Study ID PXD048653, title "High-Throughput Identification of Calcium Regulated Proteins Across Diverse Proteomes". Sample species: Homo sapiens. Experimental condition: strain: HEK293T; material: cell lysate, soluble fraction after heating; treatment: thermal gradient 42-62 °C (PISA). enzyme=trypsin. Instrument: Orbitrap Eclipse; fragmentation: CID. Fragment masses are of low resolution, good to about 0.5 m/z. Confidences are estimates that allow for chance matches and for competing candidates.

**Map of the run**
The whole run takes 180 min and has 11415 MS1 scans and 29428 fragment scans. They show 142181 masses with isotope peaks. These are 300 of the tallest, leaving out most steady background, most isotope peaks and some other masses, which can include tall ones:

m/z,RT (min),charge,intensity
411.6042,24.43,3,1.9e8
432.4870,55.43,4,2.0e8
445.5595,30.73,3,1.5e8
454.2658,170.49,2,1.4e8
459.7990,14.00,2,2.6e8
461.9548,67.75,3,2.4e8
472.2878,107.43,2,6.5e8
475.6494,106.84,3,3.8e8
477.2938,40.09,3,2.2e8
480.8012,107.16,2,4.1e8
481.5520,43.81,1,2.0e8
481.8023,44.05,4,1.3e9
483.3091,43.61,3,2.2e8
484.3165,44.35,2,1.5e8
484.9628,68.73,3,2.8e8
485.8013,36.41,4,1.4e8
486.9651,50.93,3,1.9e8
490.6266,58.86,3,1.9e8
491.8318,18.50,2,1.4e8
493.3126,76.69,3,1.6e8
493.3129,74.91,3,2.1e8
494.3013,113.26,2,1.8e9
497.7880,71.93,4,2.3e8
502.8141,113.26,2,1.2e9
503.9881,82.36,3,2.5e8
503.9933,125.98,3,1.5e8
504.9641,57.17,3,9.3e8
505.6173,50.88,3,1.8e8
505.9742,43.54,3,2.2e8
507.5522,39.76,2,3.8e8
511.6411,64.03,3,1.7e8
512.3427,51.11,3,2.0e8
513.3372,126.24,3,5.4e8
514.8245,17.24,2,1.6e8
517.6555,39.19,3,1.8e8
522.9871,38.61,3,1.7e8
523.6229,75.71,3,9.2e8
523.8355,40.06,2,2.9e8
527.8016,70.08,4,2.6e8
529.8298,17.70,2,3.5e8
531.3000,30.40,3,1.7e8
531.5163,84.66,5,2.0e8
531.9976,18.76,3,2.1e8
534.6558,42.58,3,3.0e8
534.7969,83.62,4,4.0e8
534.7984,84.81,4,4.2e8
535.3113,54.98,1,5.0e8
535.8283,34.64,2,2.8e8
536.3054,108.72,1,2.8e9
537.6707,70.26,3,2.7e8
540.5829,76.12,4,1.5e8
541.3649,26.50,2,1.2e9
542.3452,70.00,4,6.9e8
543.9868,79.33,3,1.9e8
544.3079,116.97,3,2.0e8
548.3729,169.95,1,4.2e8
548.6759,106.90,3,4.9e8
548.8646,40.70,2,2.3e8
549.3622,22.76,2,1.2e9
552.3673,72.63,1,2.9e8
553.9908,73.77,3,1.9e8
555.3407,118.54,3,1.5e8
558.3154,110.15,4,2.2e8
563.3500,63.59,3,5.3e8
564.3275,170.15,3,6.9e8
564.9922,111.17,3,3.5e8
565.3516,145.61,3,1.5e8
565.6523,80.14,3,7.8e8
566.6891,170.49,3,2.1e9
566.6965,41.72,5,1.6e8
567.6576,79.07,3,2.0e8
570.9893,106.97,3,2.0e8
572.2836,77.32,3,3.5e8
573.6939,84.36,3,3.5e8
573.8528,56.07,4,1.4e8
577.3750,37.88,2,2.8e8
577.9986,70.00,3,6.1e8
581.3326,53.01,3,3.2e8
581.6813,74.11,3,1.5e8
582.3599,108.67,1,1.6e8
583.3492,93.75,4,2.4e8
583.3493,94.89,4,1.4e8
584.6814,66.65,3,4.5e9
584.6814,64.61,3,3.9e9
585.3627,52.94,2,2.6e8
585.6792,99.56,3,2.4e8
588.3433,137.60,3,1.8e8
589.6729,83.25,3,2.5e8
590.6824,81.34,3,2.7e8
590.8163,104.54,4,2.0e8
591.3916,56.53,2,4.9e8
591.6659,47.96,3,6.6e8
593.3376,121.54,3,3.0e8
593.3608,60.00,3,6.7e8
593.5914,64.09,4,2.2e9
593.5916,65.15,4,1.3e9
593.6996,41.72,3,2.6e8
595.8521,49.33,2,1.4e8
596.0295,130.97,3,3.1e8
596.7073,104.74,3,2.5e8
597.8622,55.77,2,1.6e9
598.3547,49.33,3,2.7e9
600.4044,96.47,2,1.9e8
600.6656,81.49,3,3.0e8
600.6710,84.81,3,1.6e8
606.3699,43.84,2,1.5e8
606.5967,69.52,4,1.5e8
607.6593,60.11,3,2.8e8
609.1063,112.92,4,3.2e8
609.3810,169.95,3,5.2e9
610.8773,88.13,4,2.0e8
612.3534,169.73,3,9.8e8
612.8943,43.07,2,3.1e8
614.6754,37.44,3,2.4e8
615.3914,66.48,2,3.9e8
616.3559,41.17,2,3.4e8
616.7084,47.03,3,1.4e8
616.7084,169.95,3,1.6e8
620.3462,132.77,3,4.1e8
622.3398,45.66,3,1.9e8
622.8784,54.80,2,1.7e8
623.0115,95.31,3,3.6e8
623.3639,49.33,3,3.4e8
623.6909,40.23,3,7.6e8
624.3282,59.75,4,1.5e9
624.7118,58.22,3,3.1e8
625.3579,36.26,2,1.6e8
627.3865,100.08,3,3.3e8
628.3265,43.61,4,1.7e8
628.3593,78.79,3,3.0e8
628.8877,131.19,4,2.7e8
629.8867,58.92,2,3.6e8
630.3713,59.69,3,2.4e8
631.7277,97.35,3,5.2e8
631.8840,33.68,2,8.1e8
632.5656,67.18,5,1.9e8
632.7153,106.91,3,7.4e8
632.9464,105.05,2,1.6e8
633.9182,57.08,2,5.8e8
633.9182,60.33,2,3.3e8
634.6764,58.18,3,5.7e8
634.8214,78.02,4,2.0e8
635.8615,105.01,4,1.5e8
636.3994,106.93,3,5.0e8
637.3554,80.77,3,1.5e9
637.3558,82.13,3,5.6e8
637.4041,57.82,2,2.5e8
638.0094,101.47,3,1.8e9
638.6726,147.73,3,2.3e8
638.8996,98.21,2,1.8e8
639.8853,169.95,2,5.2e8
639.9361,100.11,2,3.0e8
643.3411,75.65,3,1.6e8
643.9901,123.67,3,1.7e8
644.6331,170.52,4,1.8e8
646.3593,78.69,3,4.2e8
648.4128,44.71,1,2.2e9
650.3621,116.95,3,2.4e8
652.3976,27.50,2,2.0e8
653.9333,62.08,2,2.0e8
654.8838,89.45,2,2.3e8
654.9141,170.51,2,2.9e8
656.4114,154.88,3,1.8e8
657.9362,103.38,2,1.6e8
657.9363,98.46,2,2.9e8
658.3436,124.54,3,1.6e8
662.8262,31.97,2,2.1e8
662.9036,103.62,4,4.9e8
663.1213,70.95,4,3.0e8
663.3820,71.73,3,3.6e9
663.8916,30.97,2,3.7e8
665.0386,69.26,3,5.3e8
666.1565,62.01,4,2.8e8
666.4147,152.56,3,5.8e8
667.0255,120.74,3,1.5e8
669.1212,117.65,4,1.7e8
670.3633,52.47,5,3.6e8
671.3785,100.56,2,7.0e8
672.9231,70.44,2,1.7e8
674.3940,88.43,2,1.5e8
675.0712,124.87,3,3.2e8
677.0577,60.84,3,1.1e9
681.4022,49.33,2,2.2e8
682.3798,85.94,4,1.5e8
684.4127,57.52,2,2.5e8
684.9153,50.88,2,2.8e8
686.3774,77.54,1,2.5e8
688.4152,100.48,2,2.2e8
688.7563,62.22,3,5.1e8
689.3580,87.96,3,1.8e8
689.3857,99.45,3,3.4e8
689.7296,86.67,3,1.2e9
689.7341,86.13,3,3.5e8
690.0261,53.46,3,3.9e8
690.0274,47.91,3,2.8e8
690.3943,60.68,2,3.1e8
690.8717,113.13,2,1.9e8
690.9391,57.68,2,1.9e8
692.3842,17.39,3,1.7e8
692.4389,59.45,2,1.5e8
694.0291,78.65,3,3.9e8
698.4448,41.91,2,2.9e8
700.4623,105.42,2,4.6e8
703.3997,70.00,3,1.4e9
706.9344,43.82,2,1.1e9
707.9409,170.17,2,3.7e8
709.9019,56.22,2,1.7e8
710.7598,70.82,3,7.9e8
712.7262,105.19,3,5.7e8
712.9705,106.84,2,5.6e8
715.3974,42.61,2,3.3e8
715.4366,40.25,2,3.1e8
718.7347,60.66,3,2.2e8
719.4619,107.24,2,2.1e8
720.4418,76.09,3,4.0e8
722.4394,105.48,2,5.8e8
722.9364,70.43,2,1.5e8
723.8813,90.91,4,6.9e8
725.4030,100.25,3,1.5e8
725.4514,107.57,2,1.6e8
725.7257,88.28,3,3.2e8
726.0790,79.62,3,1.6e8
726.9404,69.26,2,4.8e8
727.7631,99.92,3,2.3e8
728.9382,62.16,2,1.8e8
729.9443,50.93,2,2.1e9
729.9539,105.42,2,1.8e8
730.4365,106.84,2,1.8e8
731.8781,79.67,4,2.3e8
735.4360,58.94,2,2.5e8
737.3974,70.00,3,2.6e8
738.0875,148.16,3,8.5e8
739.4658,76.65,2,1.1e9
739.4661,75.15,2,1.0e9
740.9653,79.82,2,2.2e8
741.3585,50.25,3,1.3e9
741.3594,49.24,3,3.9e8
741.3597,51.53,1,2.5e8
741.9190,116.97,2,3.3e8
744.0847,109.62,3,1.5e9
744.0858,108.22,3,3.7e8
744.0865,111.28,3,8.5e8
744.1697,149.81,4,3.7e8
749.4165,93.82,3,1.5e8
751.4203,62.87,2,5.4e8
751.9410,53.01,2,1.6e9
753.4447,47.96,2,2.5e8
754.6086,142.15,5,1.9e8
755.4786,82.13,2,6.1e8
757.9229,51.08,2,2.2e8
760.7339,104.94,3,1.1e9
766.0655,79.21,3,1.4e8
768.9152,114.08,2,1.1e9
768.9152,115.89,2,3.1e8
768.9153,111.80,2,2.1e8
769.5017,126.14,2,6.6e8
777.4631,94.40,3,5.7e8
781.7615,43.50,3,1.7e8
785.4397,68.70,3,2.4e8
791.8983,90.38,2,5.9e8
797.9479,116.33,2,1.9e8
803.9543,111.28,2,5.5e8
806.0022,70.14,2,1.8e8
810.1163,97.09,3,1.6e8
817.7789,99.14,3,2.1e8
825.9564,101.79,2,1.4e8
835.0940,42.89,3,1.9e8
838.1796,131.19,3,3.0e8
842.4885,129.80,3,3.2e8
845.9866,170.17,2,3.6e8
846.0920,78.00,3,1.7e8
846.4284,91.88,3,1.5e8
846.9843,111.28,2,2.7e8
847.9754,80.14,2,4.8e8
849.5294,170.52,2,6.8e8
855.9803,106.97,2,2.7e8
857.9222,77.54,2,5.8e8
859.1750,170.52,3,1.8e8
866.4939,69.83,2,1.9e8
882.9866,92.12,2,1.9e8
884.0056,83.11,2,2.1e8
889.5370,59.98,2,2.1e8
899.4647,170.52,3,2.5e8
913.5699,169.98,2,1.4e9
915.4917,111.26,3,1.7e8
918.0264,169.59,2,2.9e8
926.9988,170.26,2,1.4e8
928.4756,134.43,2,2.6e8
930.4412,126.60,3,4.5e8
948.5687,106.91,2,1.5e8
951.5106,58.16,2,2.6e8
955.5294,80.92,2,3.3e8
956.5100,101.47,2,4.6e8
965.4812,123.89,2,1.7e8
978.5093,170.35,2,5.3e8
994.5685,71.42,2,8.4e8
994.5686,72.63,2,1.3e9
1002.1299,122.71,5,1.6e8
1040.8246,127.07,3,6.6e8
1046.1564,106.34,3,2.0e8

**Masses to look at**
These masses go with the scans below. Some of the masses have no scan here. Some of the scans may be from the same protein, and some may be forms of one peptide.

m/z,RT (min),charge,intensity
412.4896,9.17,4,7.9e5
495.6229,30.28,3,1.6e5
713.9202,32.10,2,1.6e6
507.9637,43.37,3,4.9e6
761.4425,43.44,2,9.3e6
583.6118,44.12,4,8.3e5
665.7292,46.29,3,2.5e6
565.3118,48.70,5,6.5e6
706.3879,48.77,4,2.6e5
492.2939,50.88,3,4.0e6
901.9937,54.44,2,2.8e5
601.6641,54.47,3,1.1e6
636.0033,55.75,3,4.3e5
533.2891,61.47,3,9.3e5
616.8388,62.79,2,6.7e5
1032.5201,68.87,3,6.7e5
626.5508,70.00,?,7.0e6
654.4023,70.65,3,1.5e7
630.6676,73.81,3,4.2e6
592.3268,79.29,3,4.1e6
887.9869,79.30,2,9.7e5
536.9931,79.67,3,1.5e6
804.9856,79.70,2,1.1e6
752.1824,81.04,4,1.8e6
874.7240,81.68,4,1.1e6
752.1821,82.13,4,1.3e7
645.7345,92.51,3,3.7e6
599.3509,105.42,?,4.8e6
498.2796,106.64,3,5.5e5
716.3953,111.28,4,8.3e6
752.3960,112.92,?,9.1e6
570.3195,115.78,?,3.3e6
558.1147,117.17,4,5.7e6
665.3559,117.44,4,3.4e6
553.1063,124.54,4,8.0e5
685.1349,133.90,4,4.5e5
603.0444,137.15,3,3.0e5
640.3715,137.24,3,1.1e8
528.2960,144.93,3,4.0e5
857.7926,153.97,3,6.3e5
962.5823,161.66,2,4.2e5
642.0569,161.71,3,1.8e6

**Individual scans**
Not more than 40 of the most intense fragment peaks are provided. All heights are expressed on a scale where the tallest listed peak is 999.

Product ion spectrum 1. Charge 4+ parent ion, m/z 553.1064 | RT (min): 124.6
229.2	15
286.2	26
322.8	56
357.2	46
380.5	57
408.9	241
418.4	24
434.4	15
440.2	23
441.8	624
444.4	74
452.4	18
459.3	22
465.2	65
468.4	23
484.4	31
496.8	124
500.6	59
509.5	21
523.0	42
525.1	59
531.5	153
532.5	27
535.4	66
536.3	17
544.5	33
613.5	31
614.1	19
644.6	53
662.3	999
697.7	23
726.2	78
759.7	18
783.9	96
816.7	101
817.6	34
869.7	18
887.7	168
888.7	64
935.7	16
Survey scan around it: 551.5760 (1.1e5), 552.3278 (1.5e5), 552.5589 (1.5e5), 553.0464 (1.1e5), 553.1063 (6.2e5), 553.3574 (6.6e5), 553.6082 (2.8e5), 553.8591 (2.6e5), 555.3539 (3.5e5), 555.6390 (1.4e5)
Call: (tmtpro)-LLLDGAPLIAIHK(tmtpro)AR - very high, 99%
Source protein: Haloacid dehalogenase-like hydrolase domain-containing protein 2 (HDHD2, Q9H0R4)
Assignments:
418.4 → b1
441.8 → y9(3+)
500.6 → y6(2+)
531.5 → b2
532.5 → b2+i
613.5 → y8(2+)
644.6 → b3
662.3 → y9(2+)
697.7 → y10(2+)
726.2 → y11(2+)
759.7 → b4
783.9 → y12(2+)
816.7 → b5
817.6 → b5+i
887.7 → b6
888.7 → b6+i

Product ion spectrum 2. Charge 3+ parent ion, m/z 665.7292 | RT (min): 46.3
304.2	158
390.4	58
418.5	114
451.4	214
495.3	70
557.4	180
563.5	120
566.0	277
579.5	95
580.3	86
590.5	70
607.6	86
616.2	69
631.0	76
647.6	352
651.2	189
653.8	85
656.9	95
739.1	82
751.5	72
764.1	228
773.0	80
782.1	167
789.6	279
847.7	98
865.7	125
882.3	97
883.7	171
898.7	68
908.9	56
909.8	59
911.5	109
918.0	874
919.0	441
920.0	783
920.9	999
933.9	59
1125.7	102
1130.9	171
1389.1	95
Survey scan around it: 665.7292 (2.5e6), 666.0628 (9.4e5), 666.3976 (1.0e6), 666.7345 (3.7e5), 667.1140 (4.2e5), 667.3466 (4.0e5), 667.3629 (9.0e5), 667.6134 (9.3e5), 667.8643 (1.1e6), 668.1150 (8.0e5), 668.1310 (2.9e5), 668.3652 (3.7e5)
Call: (tmtpro)-LTASSTPPTLDRK(tmtpro) - very high, 99%
Source protein: Exportin-4 (XPO4, Q9C0E2)
Assignments:
304.2 → y2(2+)
390.4 → a1
418.5 → b1
451.4 → y1
566.0 → y7(2+)
607.6 → y2
651.2 → y9-H2O(2+)
739.1 → y11(2+)
764.1 → b12-H2O(2+)
773.0 → b12(2+)
789.6 → y12(2+)
847.7 → b6-H2O
865.7 → b6
1130.9 → y7
1389.1 → b11

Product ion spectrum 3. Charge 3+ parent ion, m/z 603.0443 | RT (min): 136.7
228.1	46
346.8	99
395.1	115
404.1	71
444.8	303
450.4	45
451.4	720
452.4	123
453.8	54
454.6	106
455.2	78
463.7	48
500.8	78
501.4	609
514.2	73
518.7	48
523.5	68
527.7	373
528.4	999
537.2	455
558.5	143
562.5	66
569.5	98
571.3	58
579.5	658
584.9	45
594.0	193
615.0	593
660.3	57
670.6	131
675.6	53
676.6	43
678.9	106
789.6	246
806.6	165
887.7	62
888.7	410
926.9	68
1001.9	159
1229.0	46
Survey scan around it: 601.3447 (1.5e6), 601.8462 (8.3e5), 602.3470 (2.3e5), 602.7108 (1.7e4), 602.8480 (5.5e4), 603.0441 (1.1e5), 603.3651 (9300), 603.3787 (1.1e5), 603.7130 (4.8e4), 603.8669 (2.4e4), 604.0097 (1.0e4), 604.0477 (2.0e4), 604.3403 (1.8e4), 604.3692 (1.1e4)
Call: (tmtpro)-LELEVINLQK(tmtpro) - very high, 99%
Source protein: Chromosome-associated kinesin KIF4A (KIF4A, O95239) (or a close relative)
Assignments:
346.8 → y3(2+)
404.1 → y4(2+)
444.8 → b5(2+)
451.4 → y1
452.4 → y1+i
501.4 → b6(2+)
558.5 → b7(2+)
562.5 → y2-NH3
579.5 → y2
615.0 → b8(2+)
675.6 → y3-NH3
678.9 → b9(2+)
789.6 → b4
806.6 → y4
888.7 → b5
1229.0 → b8

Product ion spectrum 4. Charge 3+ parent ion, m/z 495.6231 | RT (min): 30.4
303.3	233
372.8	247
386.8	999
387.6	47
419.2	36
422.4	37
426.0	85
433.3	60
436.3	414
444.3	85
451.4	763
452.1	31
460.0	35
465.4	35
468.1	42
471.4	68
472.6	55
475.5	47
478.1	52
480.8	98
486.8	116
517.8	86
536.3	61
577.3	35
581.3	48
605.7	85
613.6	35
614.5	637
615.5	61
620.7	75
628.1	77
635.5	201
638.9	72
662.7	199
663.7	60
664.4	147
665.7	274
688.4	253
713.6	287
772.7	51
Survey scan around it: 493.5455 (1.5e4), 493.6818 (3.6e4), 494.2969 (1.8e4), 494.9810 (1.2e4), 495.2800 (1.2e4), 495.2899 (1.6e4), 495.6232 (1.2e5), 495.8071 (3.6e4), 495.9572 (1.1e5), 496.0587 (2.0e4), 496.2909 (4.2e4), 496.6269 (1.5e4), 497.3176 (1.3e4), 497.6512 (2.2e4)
Call: (tmtpro)-AC(cam)VHVYK(tmtpro) - very high, 98%
Source protein: Vacuolar protein sorting-associated protein 18 homolog (VPS18, Q9P253)
Assignments:
386.8 → b4(2+)
426.0 → y4(2+)
436.3 → b5(2+)
451.4 → y1
475.5 → y5(2+)
517.8 → b6(2+)
614.5 → y2
615.5 → y2+i
635.5 → b3
713.6 → y3

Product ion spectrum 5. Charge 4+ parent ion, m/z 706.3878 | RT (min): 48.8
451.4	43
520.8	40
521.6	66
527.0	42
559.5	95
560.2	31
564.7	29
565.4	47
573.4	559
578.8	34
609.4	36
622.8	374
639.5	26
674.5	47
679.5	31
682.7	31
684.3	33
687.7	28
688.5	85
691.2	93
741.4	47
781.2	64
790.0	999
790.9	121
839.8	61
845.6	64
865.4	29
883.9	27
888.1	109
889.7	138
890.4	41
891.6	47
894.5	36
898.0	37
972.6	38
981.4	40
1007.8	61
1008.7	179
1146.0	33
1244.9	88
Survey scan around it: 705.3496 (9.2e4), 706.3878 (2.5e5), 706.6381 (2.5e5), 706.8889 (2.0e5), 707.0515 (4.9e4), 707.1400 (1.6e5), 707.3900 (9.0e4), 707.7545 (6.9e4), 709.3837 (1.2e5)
Call: (tmtpro)-YTEFYHVPTHSDASK(tmtpro)K(tmtpro) - very high, 99%
Source protein: PDZ and LIM domain protein 5 (PDLIM5, Q96HC4)
Assignments:
451.4 → y1
573.4 → b6(2+)
622.8 → y6(2+) or b7(2+)
691.2 → y7(2+)
790.0 → y9(2+)
839.8 → y10(2+)
845.6 → b4
883.9 → y2
891.6 → b12(2+)
1008.7 → b5
1244.9 → b7

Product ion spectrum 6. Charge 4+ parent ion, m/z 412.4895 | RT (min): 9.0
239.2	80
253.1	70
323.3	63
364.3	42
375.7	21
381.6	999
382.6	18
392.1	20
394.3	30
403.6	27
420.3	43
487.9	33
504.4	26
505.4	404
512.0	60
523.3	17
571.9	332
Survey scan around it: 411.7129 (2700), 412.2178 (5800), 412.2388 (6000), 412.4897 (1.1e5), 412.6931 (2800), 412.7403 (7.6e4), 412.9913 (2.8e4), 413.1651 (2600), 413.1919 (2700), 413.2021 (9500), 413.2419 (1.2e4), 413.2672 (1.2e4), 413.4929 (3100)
Call: none found

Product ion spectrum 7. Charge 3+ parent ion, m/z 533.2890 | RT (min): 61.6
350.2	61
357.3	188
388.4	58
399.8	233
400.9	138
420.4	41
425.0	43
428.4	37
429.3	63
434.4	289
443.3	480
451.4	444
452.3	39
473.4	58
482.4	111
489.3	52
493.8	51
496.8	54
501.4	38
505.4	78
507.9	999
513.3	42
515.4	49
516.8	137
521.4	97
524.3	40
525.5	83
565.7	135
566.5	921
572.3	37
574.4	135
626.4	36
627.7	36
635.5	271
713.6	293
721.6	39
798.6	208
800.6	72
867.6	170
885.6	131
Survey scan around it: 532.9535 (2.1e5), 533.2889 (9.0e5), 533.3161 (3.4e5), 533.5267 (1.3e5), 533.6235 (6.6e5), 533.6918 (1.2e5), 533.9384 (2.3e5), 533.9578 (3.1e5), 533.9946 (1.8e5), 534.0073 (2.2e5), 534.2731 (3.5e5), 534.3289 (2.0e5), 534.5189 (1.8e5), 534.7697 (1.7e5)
Call: (tmtpro)-MAQYSFDK(tmtpro) - very high, 99%
Source protein: HEAT repeat-containing protein 5B (HEATR5B, Q9P2D3)
Assignments:
357.3 → y3(2+)
399.8 → b4(2+)
434.4 → b5-H2O(2+) or y1-NH3
443.3 → b5(2+)
451.4 → y1
452.3 → y1+i
482.4 → y5(2+)
507.9 → b6-H2O(2+)
516.8 → b6(2+)
565.7 → b7-H2O(2+)
566.5 → y2
574.4 → b7(2+)
635.5 → b3
713.6 → y3
798.6 → b4
800.6 → y4
867.6 → b5-H2O
885.6 → b5

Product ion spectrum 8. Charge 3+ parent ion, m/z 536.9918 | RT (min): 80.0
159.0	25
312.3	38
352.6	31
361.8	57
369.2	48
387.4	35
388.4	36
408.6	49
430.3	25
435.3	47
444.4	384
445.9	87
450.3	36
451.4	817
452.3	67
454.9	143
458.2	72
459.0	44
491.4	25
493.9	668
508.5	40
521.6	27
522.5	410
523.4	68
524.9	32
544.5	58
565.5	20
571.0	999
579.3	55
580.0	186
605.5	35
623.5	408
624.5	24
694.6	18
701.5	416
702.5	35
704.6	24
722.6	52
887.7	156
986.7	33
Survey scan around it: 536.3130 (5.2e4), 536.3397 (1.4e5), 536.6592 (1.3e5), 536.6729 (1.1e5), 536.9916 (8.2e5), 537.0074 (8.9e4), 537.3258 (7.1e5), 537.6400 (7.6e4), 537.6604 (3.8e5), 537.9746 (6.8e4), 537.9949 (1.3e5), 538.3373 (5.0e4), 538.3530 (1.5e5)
Call: (tmtpro)-GEPIWVTAK(tmtpro) - very high, 99%
Source protein: Ectonucleotide pyrophosphatase/phosphodiesterase family member 1 (ENPP1, P22413)
Assignments:
312.3 → y3(2+)
361.8 → y4(2+)
435.3 → b5-H2O(2+)
444.4 → b5(2+)
445.9 → y5-H2O(2+)
451.4 → y1
452.3 → y1+i
454.9 → y5(2+)
491.4 → b2
493.9 → b6(2+)
522.5 → y2
523.4 → y2+i
544.5 → b7(2+)
571.0 → b8-H2O(2+)
580.0 → b8(2+)
605.5 → y3-H2O
623.5 → y3
701.5 → b4
702.5 → b4+i
704.6 → y4-H2O
722.6 → y4
887.7 → b5
986.7 → b6

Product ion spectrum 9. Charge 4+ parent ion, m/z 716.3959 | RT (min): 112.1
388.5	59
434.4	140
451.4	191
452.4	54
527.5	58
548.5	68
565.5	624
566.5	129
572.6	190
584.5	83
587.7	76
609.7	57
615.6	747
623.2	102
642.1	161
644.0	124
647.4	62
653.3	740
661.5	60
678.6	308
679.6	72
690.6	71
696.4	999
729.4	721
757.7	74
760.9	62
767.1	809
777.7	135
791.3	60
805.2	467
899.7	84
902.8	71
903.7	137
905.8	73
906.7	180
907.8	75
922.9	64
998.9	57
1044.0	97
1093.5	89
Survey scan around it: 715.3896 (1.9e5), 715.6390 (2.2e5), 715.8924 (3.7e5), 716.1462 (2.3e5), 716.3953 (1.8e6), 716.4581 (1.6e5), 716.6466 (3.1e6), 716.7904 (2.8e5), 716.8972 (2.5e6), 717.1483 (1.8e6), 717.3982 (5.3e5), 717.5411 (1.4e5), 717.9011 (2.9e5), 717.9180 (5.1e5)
Call: (tmtpro)-FYHDWNDK(tmtpro)EIEVLNK(tmtpro) - very high, 99%
Source protein: Obg-like ATPase 1 (OLA1, Q9NTK5)
Assignments:
434.4 → y1-NH3 or b4(2+)
451.4 → y1
527.5 → b5(2+)
548.5 → y2-NH3
565.5 → y2
566.5 → y2+i
572.6 → b8(3+)
584.5 → b6(2+)
615.6 → b2 or b9(3+)
642.1 → b7(2+)
653.3 → b10(3+)
661.5 → y3-NH3
678.6 → y3
679.6 → y3+i
696.4 → b11(3+)
729.4 → b12(3+)
767.1 → b13(3+)
777.7 → y4
791.3 → y8(2+)
905.8 → y10(2+)
906.7 → y5
907.8 → y5+i
922.9 → b9(2+)
998.9 → y11(2+)
1044.0 → b11(2+)
1093.5 → b12(2+)

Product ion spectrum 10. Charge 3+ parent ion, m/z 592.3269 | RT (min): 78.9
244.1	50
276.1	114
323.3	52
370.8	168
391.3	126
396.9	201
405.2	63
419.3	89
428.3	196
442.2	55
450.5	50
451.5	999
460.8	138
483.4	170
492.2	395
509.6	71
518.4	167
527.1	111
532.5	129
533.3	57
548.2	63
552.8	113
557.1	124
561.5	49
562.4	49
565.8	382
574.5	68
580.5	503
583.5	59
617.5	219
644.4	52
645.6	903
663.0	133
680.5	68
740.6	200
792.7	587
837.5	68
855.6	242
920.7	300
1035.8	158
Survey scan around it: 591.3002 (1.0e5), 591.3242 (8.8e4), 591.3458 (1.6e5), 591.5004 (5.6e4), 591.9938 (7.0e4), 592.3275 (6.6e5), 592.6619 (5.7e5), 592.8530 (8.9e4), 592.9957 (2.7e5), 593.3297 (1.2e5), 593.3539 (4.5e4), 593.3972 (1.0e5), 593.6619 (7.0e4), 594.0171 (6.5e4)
Call: (tmtpro)-NLLFQDC(cam)EK(tmtpro) - very high, 99%
Source protein: Cytoskeleton-associated protein 2 (CKAP2, Q8WWK9)
Assignments:
323.3 → b3(2+)
370.8 → y3(2+)
391.3 → a1
396.9 → b4(2+)
419.3 → b1 or y4-H2O(2+)
428.3 → y4(2+)
451.5 → y1
460.8 → b5(2+)
483.4 → y5-H2O(2+)
492.2 → y5(2+)
509.6 → b6-H2O(2+)
518.4 → b6(2+)
532.5 → b2
533.3 → b2+i
557.1 → y6-H2O(2+)
562.4 → y2-H2O
565.8 → y6(2+)
580.5 → y2
617.5 → a3
645.6 → b3
663.0 → b8(2+)
740.6 → y3
792.7 → b4
837.5 → y4-H2O
855.6 → y4
920.7 → b5
1035.8 → b6

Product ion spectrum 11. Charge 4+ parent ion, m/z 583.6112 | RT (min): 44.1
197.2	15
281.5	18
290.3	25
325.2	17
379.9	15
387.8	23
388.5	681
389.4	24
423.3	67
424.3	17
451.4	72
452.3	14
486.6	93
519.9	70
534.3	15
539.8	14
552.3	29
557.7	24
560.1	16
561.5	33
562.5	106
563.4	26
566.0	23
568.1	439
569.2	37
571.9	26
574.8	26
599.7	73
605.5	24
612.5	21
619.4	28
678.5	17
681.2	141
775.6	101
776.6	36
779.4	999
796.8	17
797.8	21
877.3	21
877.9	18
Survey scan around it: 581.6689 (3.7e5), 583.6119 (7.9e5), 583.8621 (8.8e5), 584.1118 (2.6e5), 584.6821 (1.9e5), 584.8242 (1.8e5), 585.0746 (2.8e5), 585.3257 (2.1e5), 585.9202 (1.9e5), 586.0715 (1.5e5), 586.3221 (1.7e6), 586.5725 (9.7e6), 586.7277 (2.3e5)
Call: (tmtpro)-ASAAPK(tmtpro)PEPVPVQK(tmtpro) - very high, 99%
Source protein: PDZ and LIM domain protein 5 (PDLIM5, Q96HC4)
Assignments:
290.3 → y2(2+)
388.5 → y4(2+)
451.4 → y1
452.3 → y1+i
486.6 → y6(2+)
561.5 → y2-H2O
562.5 → y2-NH3
563.4 → y2-NH3+i
568.1 → b6(2+)
599.7 → y8(2+)
605.5 → b4
681.2 → b8(2+)
775.6 → y4
776.6 → y4+i
779.4 → b10(2+)
877.3 → b12(2+)

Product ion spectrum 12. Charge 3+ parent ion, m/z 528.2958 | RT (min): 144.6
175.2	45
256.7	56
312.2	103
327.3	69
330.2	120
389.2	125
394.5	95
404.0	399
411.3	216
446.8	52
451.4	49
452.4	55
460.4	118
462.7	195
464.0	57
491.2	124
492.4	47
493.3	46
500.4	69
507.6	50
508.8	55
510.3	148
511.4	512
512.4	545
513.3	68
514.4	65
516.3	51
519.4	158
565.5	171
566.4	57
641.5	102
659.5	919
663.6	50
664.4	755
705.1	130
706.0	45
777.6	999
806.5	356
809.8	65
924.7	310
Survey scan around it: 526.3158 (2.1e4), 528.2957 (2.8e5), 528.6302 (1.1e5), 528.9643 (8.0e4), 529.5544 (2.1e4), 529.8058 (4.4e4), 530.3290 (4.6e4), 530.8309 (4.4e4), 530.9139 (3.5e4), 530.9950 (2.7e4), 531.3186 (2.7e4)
Call: (tmtpro)-VMELFFTVHR - very high, 99%
Source protein: Exportin-4 (XPO4, Q9C0E2)
Assignments:
175.2 → y1
256.7 → y4(2+)
312.2 → y2
330.2 → y5(2+)
404.0 → y6(2+)
411.3 → y3
451.4 → y7-H2O(2+)
460.4 → y7(2+)
462.7 → b5(2+)
512.4 → y4
513.3 → y4+i
659.5 → y5
664.4 → b3
705.1 → b9(2+)
777.6 → b4
806.5 → y6
924.7 → b5

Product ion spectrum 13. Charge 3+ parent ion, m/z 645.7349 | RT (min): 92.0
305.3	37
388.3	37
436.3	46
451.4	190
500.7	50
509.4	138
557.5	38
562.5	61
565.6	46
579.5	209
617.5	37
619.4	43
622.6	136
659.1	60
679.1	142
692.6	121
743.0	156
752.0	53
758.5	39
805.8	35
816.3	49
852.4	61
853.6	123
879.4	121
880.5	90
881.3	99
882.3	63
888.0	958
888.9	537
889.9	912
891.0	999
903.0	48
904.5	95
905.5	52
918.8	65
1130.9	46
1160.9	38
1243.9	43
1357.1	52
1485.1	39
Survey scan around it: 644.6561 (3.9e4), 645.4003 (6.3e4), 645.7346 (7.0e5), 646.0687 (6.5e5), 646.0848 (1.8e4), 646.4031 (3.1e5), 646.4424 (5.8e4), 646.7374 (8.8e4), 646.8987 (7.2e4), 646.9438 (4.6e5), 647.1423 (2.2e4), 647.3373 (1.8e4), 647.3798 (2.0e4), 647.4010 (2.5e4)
Call: (tmtpro)-ANERLELLLQK(tmtpro) - very high, 99%
Source protein: Cohesin subunit SA-2 (STAG2, Q8N3U4) (or a close relative)
Assignments:
388.3 → b4(2+)
451.4 → y1
509.4 → b6(2+)
562.5 → y2-NH3
579.5 → y2
619.4 → b3
622.6 → b8(2+)
659.1 → y8(2+)
679.1 → b9(2+)
692.6 → y3
743.0 → b10(2+)
758.5 → b4-NH3
805.8 → y4
918.8 → y5
1130.9 → b7
1160.9 → y7
1243.9 → b8
1357.1 → b9
1485.1 → b10

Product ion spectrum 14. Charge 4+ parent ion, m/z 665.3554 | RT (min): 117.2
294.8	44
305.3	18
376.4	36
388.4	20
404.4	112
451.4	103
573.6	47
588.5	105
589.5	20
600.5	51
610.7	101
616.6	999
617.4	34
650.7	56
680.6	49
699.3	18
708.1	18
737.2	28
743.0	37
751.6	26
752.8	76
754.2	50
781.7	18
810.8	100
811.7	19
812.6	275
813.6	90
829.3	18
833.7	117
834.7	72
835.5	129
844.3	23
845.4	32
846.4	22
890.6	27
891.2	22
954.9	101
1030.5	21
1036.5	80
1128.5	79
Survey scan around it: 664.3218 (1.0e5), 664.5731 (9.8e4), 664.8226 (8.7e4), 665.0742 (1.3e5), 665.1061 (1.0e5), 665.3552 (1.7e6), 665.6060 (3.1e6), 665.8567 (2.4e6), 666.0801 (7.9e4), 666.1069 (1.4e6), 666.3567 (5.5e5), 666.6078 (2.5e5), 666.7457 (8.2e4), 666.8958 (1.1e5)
Call: (tmtpro)-VPVPDERFDFLC(cam)QYHK(tmtpro) - very high, 99%
Source protein: Obg-like ATPase 1 (OLA1, Q9NTK5)
Assignments:
294.8 → y2(2+)
404.4 → b1
451.4 → y1
588.5 → y2
589.5 → y2+i
600.5 → b3
610.7 → y11-H2O(3+) or y11-NH3(3+)
616.6 → y11(3+)
650.7 → y7(2+)
751.6 → y3
754.2 → b10(2+)
810.8 → b11(2+)
812.6 → b5
813.6 → b5+i
890.6 → b12(2+)
954.9 → b13(2+)

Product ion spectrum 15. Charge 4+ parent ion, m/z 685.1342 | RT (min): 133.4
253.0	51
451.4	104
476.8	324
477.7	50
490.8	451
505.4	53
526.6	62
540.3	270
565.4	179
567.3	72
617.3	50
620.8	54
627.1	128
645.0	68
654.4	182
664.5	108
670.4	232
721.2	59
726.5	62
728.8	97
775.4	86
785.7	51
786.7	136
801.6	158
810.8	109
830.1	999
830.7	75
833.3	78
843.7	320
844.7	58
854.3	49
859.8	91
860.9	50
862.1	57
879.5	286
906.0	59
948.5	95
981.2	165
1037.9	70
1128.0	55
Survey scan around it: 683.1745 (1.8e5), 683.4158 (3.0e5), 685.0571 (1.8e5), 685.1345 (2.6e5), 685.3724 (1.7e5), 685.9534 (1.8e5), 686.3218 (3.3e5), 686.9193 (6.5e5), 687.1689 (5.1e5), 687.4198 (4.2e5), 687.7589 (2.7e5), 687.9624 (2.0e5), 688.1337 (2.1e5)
Call: unidentified

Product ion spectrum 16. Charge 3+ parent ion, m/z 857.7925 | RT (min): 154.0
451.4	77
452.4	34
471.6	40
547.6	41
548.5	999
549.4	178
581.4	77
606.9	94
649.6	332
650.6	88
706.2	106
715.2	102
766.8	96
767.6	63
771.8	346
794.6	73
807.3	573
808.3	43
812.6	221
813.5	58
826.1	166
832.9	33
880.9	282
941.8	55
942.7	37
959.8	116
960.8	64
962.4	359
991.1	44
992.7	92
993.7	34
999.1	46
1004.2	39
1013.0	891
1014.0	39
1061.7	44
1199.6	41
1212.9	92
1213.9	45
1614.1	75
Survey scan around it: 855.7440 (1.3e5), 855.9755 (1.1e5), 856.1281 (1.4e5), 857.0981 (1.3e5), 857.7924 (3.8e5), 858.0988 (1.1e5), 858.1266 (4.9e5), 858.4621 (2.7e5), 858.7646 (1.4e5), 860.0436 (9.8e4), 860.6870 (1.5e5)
Call: (tmtpro)-EFPSNLGYSELAFYTPK(tmtpro) - very high, 99%
Source protein: Vacuolar protein sorting-associated protein 18 homolog (VPS18, Q9P253)
Assignments:
451.4 → y1
548.5 → y2
549.4 → y2+i
581.4 → b2
606.9 → b8(2+)
649.6 → y3
706.2 → b10-H2O(2+)
715.2 → b10(2+)
771.8 → b11(2+)
794.6 → y4-H2O
807.3 → b12(2+)
812.6 → y4
813.5 → y4+i
880.9 → b13(2+)
941.8 → y5-H2O
959.8 → y5
960.8 → y5+i
962.4 → b14(2+)
992.7 → b6
993.7 → b6+i
1212.9 → b8
1213.9 → b8+i

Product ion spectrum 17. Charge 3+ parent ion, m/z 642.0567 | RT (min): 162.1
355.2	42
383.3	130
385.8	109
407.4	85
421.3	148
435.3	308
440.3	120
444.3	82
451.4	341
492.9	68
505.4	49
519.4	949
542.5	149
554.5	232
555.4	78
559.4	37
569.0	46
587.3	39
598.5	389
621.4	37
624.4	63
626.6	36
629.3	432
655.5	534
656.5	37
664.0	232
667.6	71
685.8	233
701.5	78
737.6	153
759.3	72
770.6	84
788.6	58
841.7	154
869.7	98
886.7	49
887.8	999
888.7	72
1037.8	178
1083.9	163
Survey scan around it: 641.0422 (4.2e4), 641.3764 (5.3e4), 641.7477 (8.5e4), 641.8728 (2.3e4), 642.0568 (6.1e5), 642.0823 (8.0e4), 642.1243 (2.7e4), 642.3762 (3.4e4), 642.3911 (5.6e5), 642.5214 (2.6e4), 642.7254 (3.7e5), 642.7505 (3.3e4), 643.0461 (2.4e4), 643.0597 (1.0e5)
Call: (tmtpro)-SLPVSVPVWGFK(tmtpro) - very high, 99%
Source protein: Proline-rich AKT1 substrate 1 (AKT1S1, Q96B36)
Assignments:
421.3 → y4(2+)
435.3 → b6-H2O(2+)
444.3 → b6(2+)
451.4 → y1
492.9 → b7(2+)
505.4 → b2
519.4 → y6(2+)
542.5 → b8(2+)
569.0 → y7(2+)
598.5 → y2
626.6 → b9-H2O(2+)
655.5 → y3
656.5 → y3+i
664.0 → b10(2+)
737.6 → b11(2+)
770.6 → b5-H2O
788.6 → b5
841.7 → y4
869.7 → b6-H2O
887.8 → b6
888.7 → b6+i
1037.8 → y6
1083.9 → b8

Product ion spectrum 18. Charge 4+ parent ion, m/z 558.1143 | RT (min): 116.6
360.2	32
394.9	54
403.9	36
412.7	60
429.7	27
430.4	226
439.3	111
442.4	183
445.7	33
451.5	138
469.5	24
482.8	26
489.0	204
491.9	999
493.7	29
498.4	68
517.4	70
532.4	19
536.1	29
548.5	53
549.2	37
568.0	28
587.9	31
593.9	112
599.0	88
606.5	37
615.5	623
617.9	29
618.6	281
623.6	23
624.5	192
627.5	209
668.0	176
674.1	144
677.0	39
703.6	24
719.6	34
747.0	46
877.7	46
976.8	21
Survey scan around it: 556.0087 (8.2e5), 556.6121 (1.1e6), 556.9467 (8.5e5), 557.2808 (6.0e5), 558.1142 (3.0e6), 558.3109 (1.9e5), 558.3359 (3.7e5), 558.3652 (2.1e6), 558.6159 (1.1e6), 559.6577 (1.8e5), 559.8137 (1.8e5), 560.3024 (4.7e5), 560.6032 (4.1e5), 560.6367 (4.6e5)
Call: (tmtpro)-TTVISAVGTIVK(tmtpro)K(tmtpro) - very high, 99%
Source protein: SAP30-binding protein (SAP30BP, Q9UHR5)
Assignments:
430.4 → b6-H2O(2+)
439.3 → b6(2+)
442.4 → y2(2+)
451.5 → y1
489.0 → b7(2+)
491.9 → y3(2+)
517.4 → b8(2+)
548.5 → y4(2+)
568.0 → b9(2+)
599.0 → y5(2+)
606.5 → b3
615.5 → b10-H2O(2+)
618.6 → y6-H2O(2+)
624.5 → b10(2+)
627.5 → y6(2+)
668.0 → y7-H2O(2+)
674.1 → b11(2+)
677.0 → y7(2+)
719.6 → b4
877.7 → b6
976.8 → b7

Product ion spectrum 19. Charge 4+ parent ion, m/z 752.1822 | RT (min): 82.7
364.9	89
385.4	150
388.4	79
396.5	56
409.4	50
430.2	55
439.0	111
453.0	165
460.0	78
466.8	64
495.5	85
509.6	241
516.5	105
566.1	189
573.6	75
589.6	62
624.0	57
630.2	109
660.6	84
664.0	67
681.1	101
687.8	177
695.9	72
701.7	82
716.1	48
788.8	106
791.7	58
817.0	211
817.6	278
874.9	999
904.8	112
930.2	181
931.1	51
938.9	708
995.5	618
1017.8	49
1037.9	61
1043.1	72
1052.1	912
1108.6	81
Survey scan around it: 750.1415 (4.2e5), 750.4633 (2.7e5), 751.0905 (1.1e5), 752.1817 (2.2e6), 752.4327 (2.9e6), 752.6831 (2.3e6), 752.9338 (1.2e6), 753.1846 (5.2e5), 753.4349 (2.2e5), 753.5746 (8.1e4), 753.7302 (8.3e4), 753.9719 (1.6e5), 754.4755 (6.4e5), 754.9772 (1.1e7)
Call: AGVK(tmtpro)MILIQDGSQNTNVDK(tmtpro)PLR - very high, 99%
Source protein: Far upstream element-binding protein 2 (KHSRP, Q92945)
Assignments:
385.4 → y3
396.5 → b5(2+)
409.4 → y4(2+)
453.0 → b6(2+)
509.6 → b7(2+)
516.5 → y6(2+)
566.1 → b8(2+)
573.6 → y7(2+)
624.0 → y8(2+)
630.2 → b9(2+)
660.6 → b4
664.0 → y15(3+)
681.1 → y9(2+)
687.8 → b10(2+)
701.7 → y16(3+)
716.1 → b11(2+)
788.8 → y11(2+)
791.7 → b5
817.0 → y12(2+)
817.6 → y4
874.9 → y13(2+) or b19(3+)
904.8 → b6
938.9 → y14(2+)
995.5 → y15(2+)
1017.8 → b7
1037.9 → b17(2+)
1108.6 → y17(2+)

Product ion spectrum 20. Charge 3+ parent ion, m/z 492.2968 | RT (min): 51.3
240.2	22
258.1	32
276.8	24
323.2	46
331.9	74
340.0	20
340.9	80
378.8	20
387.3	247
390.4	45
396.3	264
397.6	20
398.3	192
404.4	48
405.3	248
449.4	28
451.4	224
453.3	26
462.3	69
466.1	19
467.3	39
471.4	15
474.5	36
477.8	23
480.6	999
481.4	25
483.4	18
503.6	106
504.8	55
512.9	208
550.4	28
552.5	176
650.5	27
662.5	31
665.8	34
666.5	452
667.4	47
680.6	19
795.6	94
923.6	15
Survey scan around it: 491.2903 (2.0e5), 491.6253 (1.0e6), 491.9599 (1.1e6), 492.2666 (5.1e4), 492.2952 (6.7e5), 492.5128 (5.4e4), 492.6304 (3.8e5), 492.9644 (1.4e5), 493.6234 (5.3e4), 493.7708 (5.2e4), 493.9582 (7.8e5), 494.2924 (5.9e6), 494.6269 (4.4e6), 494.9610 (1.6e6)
Call: (tmtpro)-VFDGSITK(tmtpro) - moderate, 70% / (tmtpro)-VSDFGLTK(tmtpro) - very low, 25%
Another sequence also explains some of the peaks.
Source protein: Angiotensin-converting enzyme (ACE, P12821), if the peptide is right
Assignments (best match):
396.3 → y5-H2O(2+)
404.4 → b1
405.3 → y5(2+)
451.4 → y1
453.3 → b6-H2O(2+)
462.3 → b6(2+)
512.9 → b7(2+)
552.5 → y2
666.5 → b3
667.4 → b3+i
923.6 → b6

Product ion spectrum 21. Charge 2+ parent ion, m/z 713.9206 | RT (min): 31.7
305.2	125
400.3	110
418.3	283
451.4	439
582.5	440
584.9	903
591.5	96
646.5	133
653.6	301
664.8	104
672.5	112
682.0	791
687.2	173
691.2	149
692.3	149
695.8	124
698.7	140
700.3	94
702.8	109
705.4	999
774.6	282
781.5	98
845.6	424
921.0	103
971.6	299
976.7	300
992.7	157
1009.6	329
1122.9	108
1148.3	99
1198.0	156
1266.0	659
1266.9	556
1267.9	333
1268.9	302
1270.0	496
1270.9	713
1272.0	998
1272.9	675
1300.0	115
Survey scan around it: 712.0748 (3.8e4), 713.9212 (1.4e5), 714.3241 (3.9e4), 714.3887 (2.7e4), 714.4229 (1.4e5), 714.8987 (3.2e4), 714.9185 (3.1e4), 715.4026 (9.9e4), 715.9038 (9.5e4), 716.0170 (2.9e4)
Call: (tmtpro)-LNNQAMK(tmtpro) - very high, 99%
Source protein: Optineurin (OPTN, Q96CV9)
Assignments:
418.3 → b1
451.4 → y1
582.5 → y2
646.5 → b3
653.6 → y3
705.4 → parent-H2O(2+)
774.6 → b4
781.5 → y4
845.6 → b5
976.7 → b6
992.7 → y6-NH3
1009.6 → y6

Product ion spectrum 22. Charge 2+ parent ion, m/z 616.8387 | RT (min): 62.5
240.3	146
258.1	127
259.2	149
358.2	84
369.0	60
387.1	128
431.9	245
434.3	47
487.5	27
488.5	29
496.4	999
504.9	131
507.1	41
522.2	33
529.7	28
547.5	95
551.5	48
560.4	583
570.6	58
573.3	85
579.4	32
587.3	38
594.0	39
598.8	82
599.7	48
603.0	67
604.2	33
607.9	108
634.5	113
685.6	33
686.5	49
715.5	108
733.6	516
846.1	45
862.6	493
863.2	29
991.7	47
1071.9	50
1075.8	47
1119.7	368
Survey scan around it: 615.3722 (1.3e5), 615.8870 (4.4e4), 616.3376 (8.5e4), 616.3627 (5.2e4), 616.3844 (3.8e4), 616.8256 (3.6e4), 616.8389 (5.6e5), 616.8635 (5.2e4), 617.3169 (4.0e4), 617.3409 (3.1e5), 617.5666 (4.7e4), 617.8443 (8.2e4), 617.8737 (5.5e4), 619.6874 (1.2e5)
Call: no peptide assigned

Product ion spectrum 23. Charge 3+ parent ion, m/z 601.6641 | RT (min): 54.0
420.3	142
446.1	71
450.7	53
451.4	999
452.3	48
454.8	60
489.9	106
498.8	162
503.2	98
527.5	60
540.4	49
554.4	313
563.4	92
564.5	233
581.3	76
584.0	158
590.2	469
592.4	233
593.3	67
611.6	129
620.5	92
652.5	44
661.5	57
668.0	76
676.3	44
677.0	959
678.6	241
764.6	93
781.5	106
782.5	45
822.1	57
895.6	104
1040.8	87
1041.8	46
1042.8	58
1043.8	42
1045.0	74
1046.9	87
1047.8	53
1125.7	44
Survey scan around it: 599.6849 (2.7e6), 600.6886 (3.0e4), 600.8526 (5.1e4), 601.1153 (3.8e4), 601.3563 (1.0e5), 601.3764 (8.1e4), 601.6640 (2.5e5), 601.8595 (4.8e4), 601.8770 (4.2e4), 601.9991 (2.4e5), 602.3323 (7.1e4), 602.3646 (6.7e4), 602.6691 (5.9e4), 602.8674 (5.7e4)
Call: (tmtpro)-EFAENTENLK(tmtpro) - very high, 99%
Source protein: Pleckstrin homology domain-containing family A member 8 (PLEKHA8, Q96JA3)
Assignments:
451.4 → y1
452.3 → y1+i
454.8 → y5(2+)
489.9 → b6-H2O(2+)
498.8 → b6(2+)
554.4 → b7-H2O(2+)
563.4 → b7(2+) or b2-H2O
564.5 → y2
581.3 → b2
620.5 → b8(2+)
652.5 → b3
661.5 → y3-NH3
668.0 → b9-H2O(2+)
677.0 → b9(2+)
678.6 → y3
781.5 → b4
782.5 → b4+i
895.6 → b5
1125.7 → b7

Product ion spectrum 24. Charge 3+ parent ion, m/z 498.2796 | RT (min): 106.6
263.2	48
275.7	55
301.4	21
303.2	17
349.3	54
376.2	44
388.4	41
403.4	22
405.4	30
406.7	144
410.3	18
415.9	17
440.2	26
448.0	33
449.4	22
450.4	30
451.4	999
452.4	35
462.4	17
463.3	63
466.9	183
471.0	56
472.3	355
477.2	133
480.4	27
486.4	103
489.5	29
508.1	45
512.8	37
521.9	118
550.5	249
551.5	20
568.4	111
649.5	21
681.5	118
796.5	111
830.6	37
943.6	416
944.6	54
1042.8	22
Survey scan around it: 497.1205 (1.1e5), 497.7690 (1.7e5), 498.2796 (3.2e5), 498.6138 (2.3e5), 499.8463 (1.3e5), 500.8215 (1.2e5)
Call: IPDEIIDM(ox)VK(tmtpro) - very high, 98%
Source protein: U6 snRNA-associated Sm-like protein LSm4 (LSM4, Q9Y4Z0)
Assignments:
349.3 → y3(2+)
406.7 → y4(2+)
451.4 → y1
452.4 → y1+i
472.3 → b8(2+)
512.8 → b9-H2O(2+)
521.9 → b9(2+)
550.5 → y2
551.5 → y2+i
568.4 → b5
681.5 → b6
796.5 → b7
943.6 → b8
944.6 → b8+i

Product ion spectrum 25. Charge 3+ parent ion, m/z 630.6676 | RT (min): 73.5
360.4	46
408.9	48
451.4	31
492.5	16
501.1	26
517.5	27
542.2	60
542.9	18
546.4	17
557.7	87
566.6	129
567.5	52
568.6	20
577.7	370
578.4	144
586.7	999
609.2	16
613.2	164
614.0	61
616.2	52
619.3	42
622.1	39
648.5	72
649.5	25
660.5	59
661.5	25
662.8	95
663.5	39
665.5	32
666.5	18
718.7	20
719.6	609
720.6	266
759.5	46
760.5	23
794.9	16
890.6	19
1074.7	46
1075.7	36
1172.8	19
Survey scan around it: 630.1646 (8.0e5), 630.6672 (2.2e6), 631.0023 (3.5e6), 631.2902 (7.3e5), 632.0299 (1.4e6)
Call: (tmtpro)-VLMAPPSMVNNEQR - very high, 99%
Source protein: Exportin-4 (XPO4, Q9C0E2)
Assignments:
501.1 → b7(2+)
517.5 → b2
546.4 → y4
557.7 → b8-H2O(2+)
566.6 → b8(2+)
586.7 → y10(2+)
613.2 → y11-H2O(2+) or y11-NH3(2+)
616.2 → b9(2+)
622.1 → y11(2+)
648.5 → b3
649.5 → b3+i
660.5 → y5
661.5 → y5+i
719.6 → b4
720.6 → b4+i
759.5 → y6
760.5 → y6+i
890.6 → y7
1074.7 → y9
1075.7 → y9+i

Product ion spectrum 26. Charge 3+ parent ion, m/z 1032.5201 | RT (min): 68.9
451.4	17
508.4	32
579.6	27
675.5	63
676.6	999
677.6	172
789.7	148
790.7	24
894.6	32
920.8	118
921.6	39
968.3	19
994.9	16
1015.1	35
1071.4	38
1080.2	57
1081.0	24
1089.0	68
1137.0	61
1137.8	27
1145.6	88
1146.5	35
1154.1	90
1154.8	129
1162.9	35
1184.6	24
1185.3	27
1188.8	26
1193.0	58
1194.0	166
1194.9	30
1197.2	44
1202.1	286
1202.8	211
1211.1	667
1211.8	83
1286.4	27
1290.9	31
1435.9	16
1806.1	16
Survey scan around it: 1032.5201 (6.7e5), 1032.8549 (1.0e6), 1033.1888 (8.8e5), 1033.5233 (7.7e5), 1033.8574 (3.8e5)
Call: GGPPGQFHDNANGGQNGTVQEIMIPAGK(tmtpro) - high, 90%
Source protein: Far upstream element-binding protein 2 (KHSRP, Q92945)
Assignments:
508.4 → y2
579.6 → y3
676.6 → y4
677.6 → y4+i
789.7 → y5
790.7 → y5+i
894.6 → b19-H2O(2+)
920.8 → y6
921.6 → y6+i
1154.1 → b23(2+)
1162.9 → y8
1290.9 → y9

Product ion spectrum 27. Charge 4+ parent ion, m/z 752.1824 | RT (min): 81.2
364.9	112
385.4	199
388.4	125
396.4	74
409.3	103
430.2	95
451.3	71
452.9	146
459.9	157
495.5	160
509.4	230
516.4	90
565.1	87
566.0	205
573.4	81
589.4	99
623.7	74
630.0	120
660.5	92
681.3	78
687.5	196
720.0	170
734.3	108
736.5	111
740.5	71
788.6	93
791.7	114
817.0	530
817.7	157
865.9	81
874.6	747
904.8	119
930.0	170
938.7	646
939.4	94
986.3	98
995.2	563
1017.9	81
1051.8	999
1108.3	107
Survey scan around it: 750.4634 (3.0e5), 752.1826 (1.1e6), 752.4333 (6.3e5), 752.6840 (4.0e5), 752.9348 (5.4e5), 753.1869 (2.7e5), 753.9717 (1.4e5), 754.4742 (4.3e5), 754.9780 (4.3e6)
Same precursor as scan 19, but 2 min earlier. Recurring here: scan 19's y3, y4, y9(2+), y11(2+), y12(2+), y14(2+), y15(2+) and y17(2+).
Call: AGVK(tmtpro)MILIQDGSQNTNVDK(tmtpro)PLR - very high, 99%
Source protein: Far upstream element-binding protein 2 (KHSRP, Q92945)
Assignments:
385.4 → y3
396.4 → b5(2+)
452.9 → b6(2+)
509.4 → b7(2+)
566.0 → b8(2+)
630.0 → b9(2+)
660.5 → b4
681.3 → y9(2+)
687.5 → b10(2+)
788.6 → y11(2+)
791.7 → b5
817.0 → y12(2+)
817.7 → y4
874.6 → y13(2+)
904.8 → b6
938.7 → y14(2+)
986.3 → y15-H2O(2+)
995.2 → y15(2+)
1017.9 → b7
1051.8 → y16(2+)
1108.3 → y17(2+)

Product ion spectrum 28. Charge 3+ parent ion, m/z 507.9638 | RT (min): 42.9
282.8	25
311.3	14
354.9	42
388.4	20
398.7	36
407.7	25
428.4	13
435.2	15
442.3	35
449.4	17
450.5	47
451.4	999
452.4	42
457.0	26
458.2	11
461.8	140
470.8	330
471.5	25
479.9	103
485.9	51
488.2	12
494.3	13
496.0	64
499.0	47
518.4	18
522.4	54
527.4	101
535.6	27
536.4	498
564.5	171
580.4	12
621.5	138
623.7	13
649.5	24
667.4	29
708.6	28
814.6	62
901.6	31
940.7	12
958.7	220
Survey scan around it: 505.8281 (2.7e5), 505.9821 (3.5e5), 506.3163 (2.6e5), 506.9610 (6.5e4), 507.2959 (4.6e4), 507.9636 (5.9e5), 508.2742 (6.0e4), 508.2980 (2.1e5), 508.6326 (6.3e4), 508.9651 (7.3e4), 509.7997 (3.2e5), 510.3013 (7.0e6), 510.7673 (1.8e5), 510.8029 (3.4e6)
Call: (tmtpro)-SSSTFSGIK(tmtpro) - very high, 99%
Source protein: Cohesin subunit SA-2 (STAG2, Q8N3U4)
Assignments:
282.8 → y2(2+)
354.9 → y4(2+)
470.8 → b7-H2O(2+)
479.9 → b7(2+)
522.4 → y7(2+)
527.4 → b8-H2O(2+)
536.4 → b8(2+)
564.5 → y2
621.5 → y3
649.5 → b4-H2O
667.4 → b4
708.6 → y4
814.6 → b5
901.6 → b6
958.7 → b7

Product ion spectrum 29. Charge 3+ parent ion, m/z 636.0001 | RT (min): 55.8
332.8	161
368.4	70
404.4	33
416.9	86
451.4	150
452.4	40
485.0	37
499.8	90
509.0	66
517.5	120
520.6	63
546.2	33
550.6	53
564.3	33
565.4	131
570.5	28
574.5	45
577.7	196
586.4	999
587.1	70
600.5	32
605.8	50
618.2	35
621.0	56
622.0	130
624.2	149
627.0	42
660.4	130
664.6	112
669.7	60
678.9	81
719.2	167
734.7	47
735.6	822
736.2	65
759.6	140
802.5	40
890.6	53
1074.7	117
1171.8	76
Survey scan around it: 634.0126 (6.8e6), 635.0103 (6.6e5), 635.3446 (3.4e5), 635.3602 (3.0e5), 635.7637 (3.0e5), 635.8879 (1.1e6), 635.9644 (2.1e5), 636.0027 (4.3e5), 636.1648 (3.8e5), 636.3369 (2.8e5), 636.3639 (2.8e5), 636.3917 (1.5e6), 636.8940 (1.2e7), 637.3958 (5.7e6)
Against scan 25, the neutral mass is about 16.00 Da heavier. The peaks in common include that scan's b2, y5, y6, y7, y9, y10(2+) and y11(2+). Shifted by that mass, divided by the ion's charge: that scan's b3 to 664.6, b4 to 735.6, b7(2+) to 509.0, b8(2+) to 574.5, b9(2+) to 624.2.
Call: (tmtpro)-VLM(ox)APPSMVNNEQR - very high, 99%
Source protein: Exportin-4 (XPO4, Q9C0E2)
Assignments:
332.8 → b3(2+)
404.4 → b1
509.0 → b7(2+)
517.5 → b2
565.4 → b8-H2O(2+)
574.5 → b8(2+)
577.7 → y10-H2O(2+)
586.4 → y10(2+)
622.0 → y11(2+)
624.2 → b9(2+)
660.4 → y5
664.6 → b3
735.6 → b4
759.6 → y6
802.5 → b12(2+)
890.6 → y7
1074.7 → y9
1171.8 → y10

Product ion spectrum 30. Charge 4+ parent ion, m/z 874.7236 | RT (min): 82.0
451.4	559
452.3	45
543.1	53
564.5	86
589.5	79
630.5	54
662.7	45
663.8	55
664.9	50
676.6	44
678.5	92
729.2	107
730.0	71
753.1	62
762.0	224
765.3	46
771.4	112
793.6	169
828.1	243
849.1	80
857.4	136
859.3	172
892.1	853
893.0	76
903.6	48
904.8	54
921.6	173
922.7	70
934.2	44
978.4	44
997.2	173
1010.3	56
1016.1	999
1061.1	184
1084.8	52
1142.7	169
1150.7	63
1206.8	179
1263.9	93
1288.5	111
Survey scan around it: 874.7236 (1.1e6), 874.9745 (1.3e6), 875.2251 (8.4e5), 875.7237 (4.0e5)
Call: (tmtpro)-K(tmtpro)MTQNDSQLQPIQYQYQDNIK(tmtpro) - very high, 99%
Source protein: Chromosome-associated kinesin KIF4A (KIF4A, O95239)
Assignments:
451.4 → y1
452.3 → y1+i
543.1 → y6(2+)
564.5 → y2
678.5 → y3
771.4 → b8(2+)
793.6 → y4
828.1 → b9(2+)
857.4 → y11(2+)
892.1 → b10(2+)
903.6 → y5-H2O
921.6 → y5
922.7 → y5+i
997.2 → b12(2+)
1061.1 → b13(2+)
1084.8 → y6
1142.7 → b14(2+)
1206.8 → b15(2+)
1288.5 → b16(2+)

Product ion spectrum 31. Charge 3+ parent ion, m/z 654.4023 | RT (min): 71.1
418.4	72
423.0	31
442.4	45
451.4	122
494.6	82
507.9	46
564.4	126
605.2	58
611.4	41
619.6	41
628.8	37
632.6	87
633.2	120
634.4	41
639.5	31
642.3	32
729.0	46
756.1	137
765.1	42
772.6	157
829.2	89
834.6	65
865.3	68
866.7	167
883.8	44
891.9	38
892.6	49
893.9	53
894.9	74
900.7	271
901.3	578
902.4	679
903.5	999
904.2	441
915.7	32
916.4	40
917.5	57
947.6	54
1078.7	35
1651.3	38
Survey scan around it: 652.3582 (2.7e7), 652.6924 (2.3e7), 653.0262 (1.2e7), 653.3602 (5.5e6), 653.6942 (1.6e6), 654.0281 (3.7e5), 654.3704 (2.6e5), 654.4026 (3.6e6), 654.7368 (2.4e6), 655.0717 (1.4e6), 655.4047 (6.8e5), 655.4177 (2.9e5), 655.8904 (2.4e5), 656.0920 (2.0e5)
Call: (tmtpro)-LSEAELMK(tmtpro)K(tmtpro) - very high, 99%
Source protein: Optineurin (OPTN, Q96CV9)
Assignments:
418.4 → b1
442.4 → y2(2+)
451.4 → y1
507.9 → y3(2+)
564.4 → y4(2+)
628.8 → y5(2+)
729.0 → y7(2+)
756.1 → b8(2+)
772.6 → y8(2+)
834.6 → b5
866.7 → y2-NH3
883.8 → y2
947.6 → b6
1078.7 → b7

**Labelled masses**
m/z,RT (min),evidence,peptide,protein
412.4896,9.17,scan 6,unknown,-
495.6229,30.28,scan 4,(tmtpro)-AC(cam)VHVYK(tmtpro),VPS18
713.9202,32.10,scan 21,(tmtpro)-LNNQAMK(tmtpro),OPTN
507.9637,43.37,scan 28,(tmtpro)-SSSTFSGIK(tmtpro),STAG2
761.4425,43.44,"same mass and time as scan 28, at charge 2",(tmtpro)-SSSTFSGIK(tmtpro),STAG2
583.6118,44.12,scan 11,(tmtpro)-ASAAPK(tmtpro)PEPVPVQK(tmtpro),PDLIM5
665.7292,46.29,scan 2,(tmtpro)-LTASSTPPTLDRK(tmtpro),XPO4
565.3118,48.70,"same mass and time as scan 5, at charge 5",(tmtpro)-YTEFYHVPTHSDASK(tmtpro)K(tmtpro),PDLIM5
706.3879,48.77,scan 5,(tmtpro)-YTEFYHVPTHSDASK(tmtpro)K(tmtpro),PDLIM5
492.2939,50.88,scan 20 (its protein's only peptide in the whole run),(tmtpro)-VFDGSITK(tmtpro) (uncertain),"ACE, if the peptide is right (rests on one peptide)"
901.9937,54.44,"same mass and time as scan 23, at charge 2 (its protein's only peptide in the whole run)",(tmtpro)-EFAENTENLK(tmtpro),PLEKHA8 (rests on one peptide)
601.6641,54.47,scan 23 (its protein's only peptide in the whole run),(tmtpro)-EFAENTENLK(tmtpro),PLEKHA8 (rests on one peptide)
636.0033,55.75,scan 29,(tmtpro)-VLM(ox)APPSMVNNEQR,XPO4
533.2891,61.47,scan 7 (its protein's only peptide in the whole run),(tmtpro)-MAQYSFDK(tmtpro),HEATR5B (rests on one peptide)
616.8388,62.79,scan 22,unknown,-
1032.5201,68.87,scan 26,GGPPGQFHDNANGGQNGTVQEIMIPAGK(tmtpro),KHSRP
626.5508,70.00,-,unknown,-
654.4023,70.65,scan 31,(tmtpro)-LSEAELMK(tmtpro)K(tmtpro),OPTN
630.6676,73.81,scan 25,(tmtpro)-VLMAPPSMVNNEQR,XPO4
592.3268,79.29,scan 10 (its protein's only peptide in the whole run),(tmtpro)-NLLFQDC(cam)EK(tmtpro),CKAP2 (rests on one peptide)
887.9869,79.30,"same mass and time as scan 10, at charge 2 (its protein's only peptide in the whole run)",(tmtpro)-NLLFQDC(cam)EK(tmtpro),CKAP2 (rests on one peptide)
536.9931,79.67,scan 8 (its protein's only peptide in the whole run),(tmtpro)-GEPIWVTAK(tmtpro),ENPP1 (rests on one peptide)
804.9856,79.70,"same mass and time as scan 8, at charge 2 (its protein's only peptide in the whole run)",(tmtpro)-GEPIWVTAK(tmtpro),ENPP1 (rests on one peptide)
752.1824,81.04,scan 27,AGVK(tmtpro)MILIQDGSQNTNVDK(tmtpro)PLR,KHSRP
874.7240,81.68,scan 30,(tmtpro)-K(tmtpro)MTQNDSQLQPIQYQYQDNIK(tmtpro),KIF4A
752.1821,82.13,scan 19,AGVK(tmtpro)MILIQDGSQNTNVDK(tmtpro)PLR,KHSRP
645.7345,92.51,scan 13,(tmtpro)-ANERLELLLQK(tmtpro),STAG2 (or a close relative)
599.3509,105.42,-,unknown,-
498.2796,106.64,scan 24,IPDEIIDM(ox)VK(tmtpro),LSM4
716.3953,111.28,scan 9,(tmtpro)-FYHDWNDK(tmtpro)EIEVLNK(tmtpro),OLA1
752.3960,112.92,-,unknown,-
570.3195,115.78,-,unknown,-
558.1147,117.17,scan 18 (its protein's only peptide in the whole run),(tmtpro)-TTVISAVGTIVK(tmtpro)K(tmtpro),SAP30BP (rests on one peptide)
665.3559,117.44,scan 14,(tmtpro)-VPVPDERFDFLC(cam)QYHK(tmtpro),OLA1
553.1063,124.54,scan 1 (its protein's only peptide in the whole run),(tmtpro)-LLLDGAPLIAIHK(tmtpro)AR,HDHD2 (rests on one peptide)
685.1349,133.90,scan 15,unknown,-
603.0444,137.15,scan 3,(tmtpro)-LELEVINLQK(tmtpro),KIF4A (or a close relative)
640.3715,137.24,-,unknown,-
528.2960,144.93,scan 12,(tmtpro)-VMELFFTVHR,XPO4
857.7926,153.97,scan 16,(tmtpro)-EFPSNLGYSELAFYTPK(tmtpro),VPS18
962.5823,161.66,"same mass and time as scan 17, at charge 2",(tmtpro)-SLPVSVPVWGFK(tmtpro),AKT1S1
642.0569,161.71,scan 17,(tmtpro)-SLPVSVPVWGFK(tmtpro),AKT1S1

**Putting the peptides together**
- Scans 2, 12, 25 and 29: 3 peptides of Exportin-4 (XPO4, Q9C0E2). These scans cover residues 21-34, 274-283 and 1116-1128 of its 1151 residues.
- Scans 3 and 30: 2 peptides of Chromosome-associated kinesin KIF4A (KIF4A, O95239). These scans cover residues 542-562 and 564-573 of its 1232 residues. 1 of the peptides could also come from a close relative.
- Scans 4 and 16: 2 peptides of Vacuolar protein sorting-associated protein 18 homolog (VPS18, Q9P253). These scans cover residues 260-276 and 712-718 of its 973 residues.
- Scans 5 and 11: 2 peptides of PDZ and LIM domain protein 5 (PDLIM5, Q96HC4). These scans cover residues 84-97 and 247-262 of its 596 residues.
- Scans 9 and 14: 2 peptides of Obg-like ATPase 1 (OLA1, Q9NTK5). These scans cover residues 64-79 and 202-216 of its 396 residues.
- Scans 13 and 28: 2 peptides of Cohesin subunit SA-2 (STAG2, Q8N3U4). These scans cover residues 260-270 and 941-949 of its 1231 residues. 1 of the peptides could also come from a close relative.
- Scans 19, 26 and 27: 2 peptides of Far upstream element-binding protein 2 (KHSRP, Q92945). These scans cover residues 217-244 and 263-284 of its 711 residues.
- Scans 21 and 31: 2 peptides of Optineurin (OPTN, Q96CV9). These scans cover residues 60-66 and 320-328 of its 577 residues.